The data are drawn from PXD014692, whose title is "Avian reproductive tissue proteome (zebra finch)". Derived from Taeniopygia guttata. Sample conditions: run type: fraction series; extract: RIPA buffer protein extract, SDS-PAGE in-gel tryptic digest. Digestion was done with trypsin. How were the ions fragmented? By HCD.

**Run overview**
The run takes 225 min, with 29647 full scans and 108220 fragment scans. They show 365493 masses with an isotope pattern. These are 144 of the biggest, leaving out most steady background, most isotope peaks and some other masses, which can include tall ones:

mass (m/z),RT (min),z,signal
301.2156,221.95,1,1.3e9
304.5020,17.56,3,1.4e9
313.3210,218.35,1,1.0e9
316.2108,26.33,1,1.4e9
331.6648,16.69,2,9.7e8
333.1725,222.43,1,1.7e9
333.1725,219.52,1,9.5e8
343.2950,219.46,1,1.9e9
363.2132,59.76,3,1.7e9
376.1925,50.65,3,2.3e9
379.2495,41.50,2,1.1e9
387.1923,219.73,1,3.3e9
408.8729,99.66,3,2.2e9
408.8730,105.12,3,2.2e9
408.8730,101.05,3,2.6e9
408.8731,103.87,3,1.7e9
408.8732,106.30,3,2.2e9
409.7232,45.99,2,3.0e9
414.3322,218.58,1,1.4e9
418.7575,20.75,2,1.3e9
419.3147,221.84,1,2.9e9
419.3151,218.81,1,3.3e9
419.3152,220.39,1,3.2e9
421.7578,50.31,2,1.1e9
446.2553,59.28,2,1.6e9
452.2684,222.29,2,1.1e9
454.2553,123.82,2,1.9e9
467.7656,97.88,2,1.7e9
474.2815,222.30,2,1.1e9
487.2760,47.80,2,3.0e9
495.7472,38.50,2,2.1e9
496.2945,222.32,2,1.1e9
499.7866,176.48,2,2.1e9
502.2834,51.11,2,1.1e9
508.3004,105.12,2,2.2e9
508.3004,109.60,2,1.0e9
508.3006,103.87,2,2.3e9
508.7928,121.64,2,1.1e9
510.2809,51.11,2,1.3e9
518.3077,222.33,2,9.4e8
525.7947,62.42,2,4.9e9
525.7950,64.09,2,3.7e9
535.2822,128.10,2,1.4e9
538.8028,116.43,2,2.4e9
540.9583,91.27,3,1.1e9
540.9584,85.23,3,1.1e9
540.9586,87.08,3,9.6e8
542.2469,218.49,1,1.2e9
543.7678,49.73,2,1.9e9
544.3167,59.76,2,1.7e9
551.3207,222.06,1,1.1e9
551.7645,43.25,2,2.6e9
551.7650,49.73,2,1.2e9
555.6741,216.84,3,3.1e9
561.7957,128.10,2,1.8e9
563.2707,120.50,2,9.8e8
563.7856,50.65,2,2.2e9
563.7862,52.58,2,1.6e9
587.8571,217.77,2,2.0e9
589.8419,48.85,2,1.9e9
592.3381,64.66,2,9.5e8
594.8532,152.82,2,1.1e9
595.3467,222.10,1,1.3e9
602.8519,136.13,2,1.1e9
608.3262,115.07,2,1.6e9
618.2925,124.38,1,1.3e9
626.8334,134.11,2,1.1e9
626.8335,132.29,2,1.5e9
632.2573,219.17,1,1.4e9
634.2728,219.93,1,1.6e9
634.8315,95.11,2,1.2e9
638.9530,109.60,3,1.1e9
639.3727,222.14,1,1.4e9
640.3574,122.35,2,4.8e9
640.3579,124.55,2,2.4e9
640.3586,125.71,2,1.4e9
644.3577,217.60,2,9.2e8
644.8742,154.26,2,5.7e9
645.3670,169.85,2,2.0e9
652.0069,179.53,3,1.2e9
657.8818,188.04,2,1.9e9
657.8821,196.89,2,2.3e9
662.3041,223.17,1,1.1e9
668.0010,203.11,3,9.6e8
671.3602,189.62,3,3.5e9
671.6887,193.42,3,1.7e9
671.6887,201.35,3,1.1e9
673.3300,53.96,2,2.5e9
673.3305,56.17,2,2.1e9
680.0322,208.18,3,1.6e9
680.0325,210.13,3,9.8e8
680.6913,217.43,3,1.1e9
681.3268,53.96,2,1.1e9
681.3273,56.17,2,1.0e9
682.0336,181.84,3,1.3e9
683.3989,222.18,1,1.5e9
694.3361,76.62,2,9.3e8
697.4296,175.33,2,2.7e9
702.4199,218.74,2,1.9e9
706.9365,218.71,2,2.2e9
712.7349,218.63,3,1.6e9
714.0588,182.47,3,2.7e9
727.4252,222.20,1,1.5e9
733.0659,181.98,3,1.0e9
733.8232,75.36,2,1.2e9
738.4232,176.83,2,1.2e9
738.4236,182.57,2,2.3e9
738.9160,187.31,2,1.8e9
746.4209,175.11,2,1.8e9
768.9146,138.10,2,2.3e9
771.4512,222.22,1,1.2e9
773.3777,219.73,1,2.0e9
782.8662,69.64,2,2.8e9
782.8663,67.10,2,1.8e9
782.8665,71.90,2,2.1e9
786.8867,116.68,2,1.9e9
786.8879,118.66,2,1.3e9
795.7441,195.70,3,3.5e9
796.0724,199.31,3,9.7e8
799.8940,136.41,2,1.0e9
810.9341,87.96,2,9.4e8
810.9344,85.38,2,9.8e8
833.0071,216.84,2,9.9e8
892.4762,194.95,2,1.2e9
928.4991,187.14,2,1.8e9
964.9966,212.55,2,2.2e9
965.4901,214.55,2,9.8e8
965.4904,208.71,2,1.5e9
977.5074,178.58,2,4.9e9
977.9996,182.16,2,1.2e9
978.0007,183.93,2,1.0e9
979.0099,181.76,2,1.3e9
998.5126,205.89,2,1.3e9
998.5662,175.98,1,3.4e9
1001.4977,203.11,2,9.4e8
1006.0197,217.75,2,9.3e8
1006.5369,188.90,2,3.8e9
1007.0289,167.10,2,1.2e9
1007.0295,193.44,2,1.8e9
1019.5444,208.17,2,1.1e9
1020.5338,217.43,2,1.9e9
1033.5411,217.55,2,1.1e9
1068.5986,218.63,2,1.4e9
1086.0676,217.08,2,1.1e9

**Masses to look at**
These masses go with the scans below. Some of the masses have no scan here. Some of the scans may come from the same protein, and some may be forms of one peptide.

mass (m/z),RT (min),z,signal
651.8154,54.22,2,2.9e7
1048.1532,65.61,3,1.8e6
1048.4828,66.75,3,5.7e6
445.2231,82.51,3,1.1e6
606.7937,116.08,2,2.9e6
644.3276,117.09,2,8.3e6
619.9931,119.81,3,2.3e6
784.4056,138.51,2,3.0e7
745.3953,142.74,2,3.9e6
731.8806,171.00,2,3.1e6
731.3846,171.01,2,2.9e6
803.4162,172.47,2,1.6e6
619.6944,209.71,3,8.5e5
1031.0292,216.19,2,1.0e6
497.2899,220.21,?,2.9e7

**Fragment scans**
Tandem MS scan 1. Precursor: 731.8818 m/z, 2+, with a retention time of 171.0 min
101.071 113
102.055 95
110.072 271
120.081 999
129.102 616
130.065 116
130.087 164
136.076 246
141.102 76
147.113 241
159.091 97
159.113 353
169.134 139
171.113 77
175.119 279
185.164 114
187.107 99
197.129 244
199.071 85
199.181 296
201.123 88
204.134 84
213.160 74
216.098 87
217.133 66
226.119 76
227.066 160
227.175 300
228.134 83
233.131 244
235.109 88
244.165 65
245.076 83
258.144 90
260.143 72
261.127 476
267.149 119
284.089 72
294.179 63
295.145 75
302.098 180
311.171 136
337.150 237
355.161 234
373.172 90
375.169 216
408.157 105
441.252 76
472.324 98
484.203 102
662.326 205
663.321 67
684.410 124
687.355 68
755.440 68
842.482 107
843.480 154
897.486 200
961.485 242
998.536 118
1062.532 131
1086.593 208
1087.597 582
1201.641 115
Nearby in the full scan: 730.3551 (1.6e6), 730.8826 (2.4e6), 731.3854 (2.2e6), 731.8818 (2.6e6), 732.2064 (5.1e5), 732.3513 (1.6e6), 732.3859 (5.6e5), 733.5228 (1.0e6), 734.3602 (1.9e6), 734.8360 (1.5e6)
ID: M(+15.99)LNPFSAPDLLAR as its M+2 isotope
P(correct): 98%
Protein: Stress-induced-phosphoprotein 1 (A0A674GMH4)
Peak labels:
| m/z | ion |
|---|---|
| 120.081 | Imm-F |
| 175.119 | y(1) |
| 197.129 | b(2)-64 |
| 233.131 | a(2) |
| 261.127 | b(2) |
| 311.171 | b(3)-64 |
| 375.169 | b(3) |
| 472.324 | y(4) |
| 684.410 | y(6) |
| 755.440 | y(7) |
| 1086.593 | y(10) |
| 1087.597 | y(10)+i |

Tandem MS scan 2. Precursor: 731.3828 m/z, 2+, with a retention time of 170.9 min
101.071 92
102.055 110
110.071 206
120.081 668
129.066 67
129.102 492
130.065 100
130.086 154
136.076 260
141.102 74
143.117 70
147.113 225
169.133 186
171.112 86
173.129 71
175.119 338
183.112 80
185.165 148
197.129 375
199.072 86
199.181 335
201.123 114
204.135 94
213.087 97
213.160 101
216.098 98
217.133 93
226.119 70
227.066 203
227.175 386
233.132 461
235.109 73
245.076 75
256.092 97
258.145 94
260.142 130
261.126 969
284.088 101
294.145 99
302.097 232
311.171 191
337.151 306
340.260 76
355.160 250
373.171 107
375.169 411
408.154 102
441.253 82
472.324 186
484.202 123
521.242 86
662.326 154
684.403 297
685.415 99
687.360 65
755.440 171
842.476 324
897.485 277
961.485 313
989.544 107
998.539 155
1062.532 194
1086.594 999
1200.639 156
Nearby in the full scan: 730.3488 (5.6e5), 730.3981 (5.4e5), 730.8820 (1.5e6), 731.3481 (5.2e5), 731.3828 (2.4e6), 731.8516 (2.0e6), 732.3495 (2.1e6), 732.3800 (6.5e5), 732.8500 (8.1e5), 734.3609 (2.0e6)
ID: M(+15.99)LNPFSAPDLLAR as its M+1 isotope
P(correct): 99%
Protein: Stress-induced-phosphoprotein 1 (A0A674GMH4)
Peak labels:
| m/z | ion |
|---|---|
| 120.081 | Imm-F |
| 175.119 | y(1) |
| 197.129 | b(2)-64 |
| 233.132 | a(2) |
| 261.126 | b(2) |
| 311.171 | b(3)-64 |
| 375.169 | b(3) |
| 472.324 | y(4) |
| 684.403 | y(6) |
| 755.440 | y(7) |
| 842.476 | y(8) |
| 989.544 | y(9) |
| 1086.594 | y(10) |
| 1200.639 | y(11) |

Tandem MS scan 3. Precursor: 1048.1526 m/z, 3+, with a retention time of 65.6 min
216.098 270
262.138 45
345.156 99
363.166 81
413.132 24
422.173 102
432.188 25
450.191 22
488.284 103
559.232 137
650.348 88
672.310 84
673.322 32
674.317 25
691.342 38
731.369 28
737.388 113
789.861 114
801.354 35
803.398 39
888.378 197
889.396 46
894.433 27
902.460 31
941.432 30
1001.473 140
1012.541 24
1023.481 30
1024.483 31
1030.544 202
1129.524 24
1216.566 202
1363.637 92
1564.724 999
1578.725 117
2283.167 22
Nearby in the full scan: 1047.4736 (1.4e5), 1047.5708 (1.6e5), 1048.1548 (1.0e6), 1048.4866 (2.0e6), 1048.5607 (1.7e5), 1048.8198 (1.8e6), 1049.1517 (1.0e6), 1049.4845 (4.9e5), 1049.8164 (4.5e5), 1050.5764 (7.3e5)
ID: AEQLDPTNMTYVTNQAAVYFETGEYER as its M+2 isotope
P(correct): 35%
Protein: Stress-induced-phosphoprotein 1 (A0A674GMH4), if the peptide is right
Peak labels:
| m/z | ion |
|---|---|
| 450.191 | y(3)-17 |
| 889.396 | y(15)^2 |
| 1363.637 | b(12) |
| 1578.725 | b(14) |

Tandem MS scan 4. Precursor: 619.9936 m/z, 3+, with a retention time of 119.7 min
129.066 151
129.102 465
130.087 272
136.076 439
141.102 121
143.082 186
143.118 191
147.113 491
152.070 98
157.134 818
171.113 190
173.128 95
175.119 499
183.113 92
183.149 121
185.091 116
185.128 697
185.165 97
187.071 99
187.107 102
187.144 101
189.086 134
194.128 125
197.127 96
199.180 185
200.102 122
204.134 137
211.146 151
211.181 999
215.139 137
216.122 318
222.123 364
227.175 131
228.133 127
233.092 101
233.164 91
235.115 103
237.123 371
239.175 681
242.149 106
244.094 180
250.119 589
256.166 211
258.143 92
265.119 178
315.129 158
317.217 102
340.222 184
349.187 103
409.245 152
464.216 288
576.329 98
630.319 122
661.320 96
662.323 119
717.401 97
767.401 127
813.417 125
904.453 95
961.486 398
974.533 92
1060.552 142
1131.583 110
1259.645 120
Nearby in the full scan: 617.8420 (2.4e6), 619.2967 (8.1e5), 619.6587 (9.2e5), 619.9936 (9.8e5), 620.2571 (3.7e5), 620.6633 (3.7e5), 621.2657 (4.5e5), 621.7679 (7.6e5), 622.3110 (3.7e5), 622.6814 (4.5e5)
ID: ALAAGDVGAAVGHYSAAISR as its M+1 isotope
P(correct): 90%
Protein: Stress-induced-phosphoprotein 1 (A0A674GMH4)
Peak labels:
| m/z | ion |
|---|---|
| 136.076 | Imm-Y |
| 157.134 | a(2) |
| 175.119 | y(1) |
| 185.128 | b(2) |
| 200.102 | int(AAG) |
| 228.133 | int(VGA) |
| 242.149 | int(AAV) |
| 244.094 | int(AGD) |
| 256.166 | b(3) |
| 315.129 | int(AAGD) |
| 630.319 | y(13)^2 |
| 767.401 | y(7) |
| 904.453 | y(8) |
| 961.486 | y(9) |
| 1060.552 | y(10) |
| 1131.583 | y(11) |
| 1259.645 | y(13) |

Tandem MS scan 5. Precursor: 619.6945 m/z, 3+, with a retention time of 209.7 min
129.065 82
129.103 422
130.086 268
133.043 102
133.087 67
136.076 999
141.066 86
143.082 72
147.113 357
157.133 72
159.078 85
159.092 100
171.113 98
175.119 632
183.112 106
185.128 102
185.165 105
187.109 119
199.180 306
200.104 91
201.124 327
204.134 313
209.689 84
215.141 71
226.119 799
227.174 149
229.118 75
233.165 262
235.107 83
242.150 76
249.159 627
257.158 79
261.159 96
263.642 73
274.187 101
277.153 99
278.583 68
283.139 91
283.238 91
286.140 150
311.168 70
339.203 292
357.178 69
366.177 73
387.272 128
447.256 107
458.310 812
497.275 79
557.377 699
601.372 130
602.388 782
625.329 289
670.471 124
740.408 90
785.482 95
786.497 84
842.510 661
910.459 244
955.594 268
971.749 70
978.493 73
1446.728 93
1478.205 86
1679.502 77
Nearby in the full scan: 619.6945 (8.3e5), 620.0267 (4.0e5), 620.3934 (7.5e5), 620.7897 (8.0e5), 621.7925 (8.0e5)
ID: LYPQLSAQLGDLVALVR as its M+1 isotope
P(correct): 98%
Protein: Dynein axonemal heavy chain 1 (DNAH1, H0Z771)
Peak labels:
| m/z | ion |
|---|---|
| 136.076 | Imm-Y |
| 175.119 | y(1) |
| 249.159 | a(2) |
| 257.158 | y(2)-17 |
| 274.187 | y(2) |
| 277.153 | b(2) |
| 286.140 | int(LGD) |
| 339.203 | int(PQL) |
| 387.272 | y(3) |
| 458.310 | y(4) |
| 497.275 | int(PQLSA) |
| 557.377 | y(5) |
| 625.329 | int(PQLSAQ) |
| 670.471 | y(6) |
| 785.482 | y(7) |
| 842.510 | y(8) |
| 955.594 | y(9) |

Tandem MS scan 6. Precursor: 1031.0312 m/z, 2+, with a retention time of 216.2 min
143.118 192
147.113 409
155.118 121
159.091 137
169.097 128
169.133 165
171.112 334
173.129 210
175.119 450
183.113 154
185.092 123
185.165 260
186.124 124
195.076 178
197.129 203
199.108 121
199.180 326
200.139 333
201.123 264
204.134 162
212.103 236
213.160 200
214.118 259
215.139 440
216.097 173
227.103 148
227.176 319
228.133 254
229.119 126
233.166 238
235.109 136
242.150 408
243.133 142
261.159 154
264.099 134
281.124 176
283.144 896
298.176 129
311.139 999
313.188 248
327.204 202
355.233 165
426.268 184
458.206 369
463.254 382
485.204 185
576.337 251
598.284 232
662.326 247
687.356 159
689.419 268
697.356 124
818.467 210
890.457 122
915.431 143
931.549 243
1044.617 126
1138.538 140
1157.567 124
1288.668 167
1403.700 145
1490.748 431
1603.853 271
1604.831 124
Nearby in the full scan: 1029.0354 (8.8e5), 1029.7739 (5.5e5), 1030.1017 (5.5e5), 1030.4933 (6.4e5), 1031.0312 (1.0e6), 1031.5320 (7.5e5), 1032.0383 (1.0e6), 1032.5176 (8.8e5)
ID: FYFLSDDELLEILSQTK
P(correct): 90%
Protein: Dynein axonemal heavy chain 1 (DNAH1, H0Z771)
Peak labels:
| m/z | ion |
|---|---|
| 147.113 | y(1) |
| 283.144 | a(2) |
| 311.139 | b(2) |
| 458.206 | b(3) |
| 463.254 | y(4) |
| 576.337 | y(5) |
| 689.419 | y(6) |
| 818.467 | y(7) |
| 931.549 | y(8) |
| 1044.617 | y(9) |
| 1403.700 | y(12) |
| 1490.748 | y(13) |
| 1603.853 | y(14) |

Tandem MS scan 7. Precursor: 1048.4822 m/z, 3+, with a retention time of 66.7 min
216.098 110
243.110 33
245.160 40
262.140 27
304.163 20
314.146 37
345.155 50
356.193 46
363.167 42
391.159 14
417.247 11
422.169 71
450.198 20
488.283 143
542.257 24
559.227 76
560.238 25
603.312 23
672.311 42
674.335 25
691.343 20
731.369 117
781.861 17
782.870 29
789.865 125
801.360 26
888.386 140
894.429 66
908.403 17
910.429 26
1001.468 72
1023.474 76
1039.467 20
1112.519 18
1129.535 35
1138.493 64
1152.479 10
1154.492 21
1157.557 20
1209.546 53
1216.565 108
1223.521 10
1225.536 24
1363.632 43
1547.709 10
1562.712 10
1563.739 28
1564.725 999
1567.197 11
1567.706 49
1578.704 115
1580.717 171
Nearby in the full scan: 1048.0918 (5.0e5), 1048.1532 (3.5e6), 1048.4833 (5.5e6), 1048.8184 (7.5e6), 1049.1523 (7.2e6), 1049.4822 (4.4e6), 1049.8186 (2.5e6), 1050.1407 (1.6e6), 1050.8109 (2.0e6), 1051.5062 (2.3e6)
ID: no confident match

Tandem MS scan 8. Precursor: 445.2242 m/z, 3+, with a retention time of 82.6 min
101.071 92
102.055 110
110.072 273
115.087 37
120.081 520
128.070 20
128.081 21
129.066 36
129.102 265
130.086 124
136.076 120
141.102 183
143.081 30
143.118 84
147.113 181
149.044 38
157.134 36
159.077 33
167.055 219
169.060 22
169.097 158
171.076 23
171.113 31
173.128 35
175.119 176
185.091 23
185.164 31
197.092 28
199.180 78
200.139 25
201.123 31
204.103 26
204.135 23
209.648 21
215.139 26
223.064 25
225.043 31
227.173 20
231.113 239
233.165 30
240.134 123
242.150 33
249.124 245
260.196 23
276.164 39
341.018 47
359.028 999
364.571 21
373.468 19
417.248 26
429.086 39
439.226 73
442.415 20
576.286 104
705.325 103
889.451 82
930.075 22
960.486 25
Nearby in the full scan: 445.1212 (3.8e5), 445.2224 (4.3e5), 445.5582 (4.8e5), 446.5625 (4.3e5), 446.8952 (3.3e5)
ID: EFPAALEHYTR
P(correct): 90%
Protein: Stress-induced-phosphoprotein 1 (A0A674GMH4)
Peak labels:
| m/z | ion |
|---|---|
| 102.055 | a(1) |
| 110.072 | Imm-H |
| 120.081 | Imm-F |
| 136.076 | Imm-Y |
| 175.119 | y(1) |
| 240.134 | int(PAA) |
| 249.124 | a(2) |
| 276.164 | y(2) |
| 439.226 | y(3) |
| 576.286 | y(4) |
| 705.325 | y(5) |
| 889.451 | y(7) |
| 960.486 | y(8) |

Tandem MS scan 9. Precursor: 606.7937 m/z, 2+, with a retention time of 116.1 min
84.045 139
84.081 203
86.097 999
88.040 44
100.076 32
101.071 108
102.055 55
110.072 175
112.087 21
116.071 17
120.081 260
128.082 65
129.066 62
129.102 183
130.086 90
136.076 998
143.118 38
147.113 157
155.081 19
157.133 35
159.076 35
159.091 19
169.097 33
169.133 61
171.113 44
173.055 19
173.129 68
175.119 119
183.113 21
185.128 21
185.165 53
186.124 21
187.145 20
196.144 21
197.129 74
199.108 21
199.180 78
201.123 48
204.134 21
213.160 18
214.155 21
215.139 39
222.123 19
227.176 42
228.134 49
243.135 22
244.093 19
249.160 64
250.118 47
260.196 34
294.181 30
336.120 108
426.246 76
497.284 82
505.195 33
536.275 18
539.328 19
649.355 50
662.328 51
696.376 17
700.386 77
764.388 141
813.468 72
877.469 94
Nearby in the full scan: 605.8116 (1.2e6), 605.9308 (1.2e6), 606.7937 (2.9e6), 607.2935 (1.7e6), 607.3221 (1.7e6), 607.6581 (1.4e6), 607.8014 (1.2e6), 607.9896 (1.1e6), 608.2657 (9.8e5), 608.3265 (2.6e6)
ID: DGYIDLM(+15.99)ELK
P(correct): 99%
Protein: EF-hand domain family member D1 (EFHD1, H0ZA53)
Peak labels:
| m/z | ion |
|---|---|
| 84.045 | Imm-E-18 |
| 84.081 | Imm-K-17 |
| 86.097 | Imm-L/I |
| 88.040 | a(1) |
| 102.055 | Imm-E |
| 129.102 | y(1)-18 |
| 130.086 | y(1)-17 |
| 136.076 | Imm-Y |
| 147.113 | y(1) |
| 173.055 | b(2) |
| 215.139 | int(EL-28) |
| 243.135 | int(EL) |
| 260.196 | y(2) |
| 336.120 | b(3) |
| 505.195 | int(DLM(+15.99)E) |
| 536.275 | y(4) |
| 649.355 | y(5) |
| 700.386 | y(6)-64 |
| 764.388 | y(6) |
| 813.468 | y(7)-64 |
| 877.469 | y(7) |

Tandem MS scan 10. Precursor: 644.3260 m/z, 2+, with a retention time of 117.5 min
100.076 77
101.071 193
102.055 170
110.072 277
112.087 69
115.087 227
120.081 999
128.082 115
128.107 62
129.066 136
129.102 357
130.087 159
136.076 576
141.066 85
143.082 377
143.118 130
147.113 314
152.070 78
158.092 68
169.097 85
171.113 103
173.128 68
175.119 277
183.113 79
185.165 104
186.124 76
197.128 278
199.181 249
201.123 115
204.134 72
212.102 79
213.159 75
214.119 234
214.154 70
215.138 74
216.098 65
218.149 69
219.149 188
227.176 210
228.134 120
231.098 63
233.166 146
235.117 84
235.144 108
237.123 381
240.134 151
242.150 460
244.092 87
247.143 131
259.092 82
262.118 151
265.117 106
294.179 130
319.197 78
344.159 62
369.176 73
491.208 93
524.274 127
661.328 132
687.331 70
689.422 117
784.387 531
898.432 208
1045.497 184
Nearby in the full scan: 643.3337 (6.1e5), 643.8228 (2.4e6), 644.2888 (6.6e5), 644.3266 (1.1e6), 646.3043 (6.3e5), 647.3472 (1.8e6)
ID: AAVFNPYTEFK as its M+1 isotope
P(correct): 99%
Protein: EF-hand domain family member D1 (EFHD1, H0ZA53)
Peak labels:
| m/z | ion |
|---|---|
| 102.055 | Imm-E |
| 115.087 | a(2) |
| 120.081 | Imm-F |
| 129.102 | y(1)-18 |
| 130.087 | y(1)-17 |
| 136.076 | Imm-Y |
| 143.082 | b(2) |
| 143.118 | int(AV-28) |
| 147.113 | y(1) |
| 171.113 | int(AV) |
| 212.102 | int(NP) |
| 214.154 | a(3) |
| 219.149 | int(VF-28) |
| 231.098 | int(TE) |
| 237.123 | int(YT-28) |
| 242.150 | b(3) |
| 247.143 | int(VF) |
| 262.118 | int(FN) |
| 265.117 | int(YT) |
| 294.179 | y(2) |
| 524.274 | y(4) |
| 687.331 | y(5) |
| 784.387 | y(6) |
| 898.432 | y(7) |
| 1045.497 | y(8) |

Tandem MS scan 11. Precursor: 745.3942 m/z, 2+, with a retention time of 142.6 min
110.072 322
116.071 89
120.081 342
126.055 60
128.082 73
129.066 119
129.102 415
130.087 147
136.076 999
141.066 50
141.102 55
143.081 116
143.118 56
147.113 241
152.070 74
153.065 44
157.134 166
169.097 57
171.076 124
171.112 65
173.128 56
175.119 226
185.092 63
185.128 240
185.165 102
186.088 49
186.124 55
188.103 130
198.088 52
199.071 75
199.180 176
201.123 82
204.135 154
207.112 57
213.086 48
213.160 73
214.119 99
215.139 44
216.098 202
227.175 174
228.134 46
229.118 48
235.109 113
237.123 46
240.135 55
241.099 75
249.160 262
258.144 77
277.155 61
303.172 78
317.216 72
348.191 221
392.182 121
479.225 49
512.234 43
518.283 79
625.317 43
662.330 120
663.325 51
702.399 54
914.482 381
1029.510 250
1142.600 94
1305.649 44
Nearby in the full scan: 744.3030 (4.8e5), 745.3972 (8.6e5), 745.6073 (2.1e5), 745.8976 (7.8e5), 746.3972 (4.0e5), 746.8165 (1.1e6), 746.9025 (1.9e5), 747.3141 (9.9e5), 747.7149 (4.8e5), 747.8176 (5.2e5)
ID: LAYIDPDLALEEK
P(correct): 99%
Protein: Stress-induced-phosphoprotein 1 (A0A674GMH4)
Peak labels:
| m/z | ion |
|---|---|
| 129.102 | y(1)-18 |
| 130.087 | y(1)-17 |
| 136.076 | Imm-Y |
| 147.113 | y(1) |
| 157.134 | a(2) |
| 185.128 | b(2) |
| 258.144 | y(2)-18 |
| 348.191 | b(3) |
| 392.182 | int(YID) |
| 518.283 | y(4) |
| 702.399 | y(6) |
| 914.482 | y(8) |
| 1029.510 | y(9) |
| 1142.600 | y(10) |
| 1305.649 | y(11) |

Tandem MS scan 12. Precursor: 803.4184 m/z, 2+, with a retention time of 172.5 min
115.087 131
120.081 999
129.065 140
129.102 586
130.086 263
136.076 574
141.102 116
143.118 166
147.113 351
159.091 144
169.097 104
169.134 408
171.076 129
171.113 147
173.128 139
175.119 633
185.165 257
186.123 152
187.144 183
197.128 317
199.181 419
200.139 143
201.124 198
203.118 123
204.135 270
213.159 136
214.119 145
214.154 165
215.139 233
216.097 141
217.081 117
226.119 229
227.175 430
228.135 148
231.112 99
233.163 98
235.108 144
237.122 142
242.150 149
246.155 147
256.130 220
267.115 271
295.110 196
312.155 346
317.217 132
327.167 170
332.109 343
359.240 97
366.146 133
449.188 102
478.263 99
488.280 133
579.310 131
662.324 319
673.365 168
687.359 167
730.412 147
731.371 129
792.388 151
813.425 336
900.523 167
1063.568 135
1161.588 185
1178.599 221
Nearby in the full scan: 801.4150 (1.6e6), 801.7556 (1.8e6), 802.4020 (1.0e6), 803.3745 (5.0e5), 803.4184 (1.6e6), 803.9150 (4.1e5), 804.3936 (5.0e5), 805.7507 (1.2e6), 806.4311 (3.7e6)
ID: ETPVDYGILEEAIR as its M+1 isotope
P(correct): 99%
Protein: Dynein axonemal heavy chain 1 (DNAH1, H0Z771)
Peak labels:
| m/z | ion |
|---|---|
| 136.076 | Imm-Y |
| 175.119 | y(1) |
| 359.240 | y(3) |
| 488.280 | y(4) |
| 730.412 | y(6) |
| 900.523 | y(8) |
| 1063.568 | y(9) |
| 1161.588 | y(10)-17 |
| 1178.599 | y(10) |

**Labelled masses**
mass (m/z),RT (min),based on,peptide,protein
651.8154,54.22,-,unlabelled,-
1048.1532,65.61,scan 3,AEQLDPTNMTYVTNQAAVYFETGEYER as its M+2 isotope (only a guess),"Stress-induced-phosphoprotein 1 (A0A674GMH4), if the peptide is right"
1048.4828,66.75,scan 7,unlabelled,-
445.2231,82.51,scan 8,EFPAALEHYTR,Stress-induced-phosphoprotein 1 (A0A674GMH4)
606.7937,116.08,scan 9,DGYIDLM(+15.99)ELK,EFHD1
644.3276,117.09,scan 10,AAVFNPYTEFK as its M+1 isotope,EFHD1
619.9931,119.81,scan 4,ALAAGDVGAAVGHYSAAISR as its M+1 isotope,Stress-induced-phosphoprotein 1 (A0A674GMH4)
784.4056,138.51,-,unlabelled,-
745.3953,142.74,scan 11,LAYIDPDLALEEK,Stress-induced-phosphoprotein 1 (A0A674GMH4)
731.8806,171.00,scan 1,M(+15.99)LNPFSAPDLLAR as its M+2 isotope,Stress-induced-phosphoprotein 1 (A0A674GMH4)
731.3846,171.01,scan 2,M(+15.99)LNPFSAPDLLAR as its M+1 isotope,Stress-induced-phosphoprotein 1 (A0A674GMH4)
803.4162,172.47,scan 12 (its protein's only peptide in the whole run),ETPVDYGILEEAIR as its M+1 isotope,DNAH1 (rests on one peptide)
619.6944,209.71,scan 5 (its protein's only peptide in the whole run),LYPQLSAQLGDLVALVR as its M+1 isotope,DNAH1 (rests on one peptide)
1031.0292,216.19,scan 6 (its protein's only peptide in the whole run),FYFLSDDELLEILSQTK,DNAH1 (rests on one peptide)
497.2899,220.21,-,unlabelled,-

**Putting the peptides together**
- Scans 1, 2, 4, 8 and 11: 4 peptides of Stress-induced-phosphoprotein 1 (A0A674GMH4). These scans cover residues 51-70, 161-173, 275-285 and 387-399 of its 621 residues. Scan 3 may belong here too.
- Scans 5, 6 and 12: 3 peptides of Dynein axonemal heavy chain 1 (DNAH1, H0Z771). These scans cover residues 1253-1269, 1387-1403 and 1739-1752 of its 4189 residues.
- Scans 9 and 10: 2 peptides of EF-hand domain family member D1 (EFHD1, H0ZA53). These scans cover residues 73-83 and 105-114 of its 237 residues.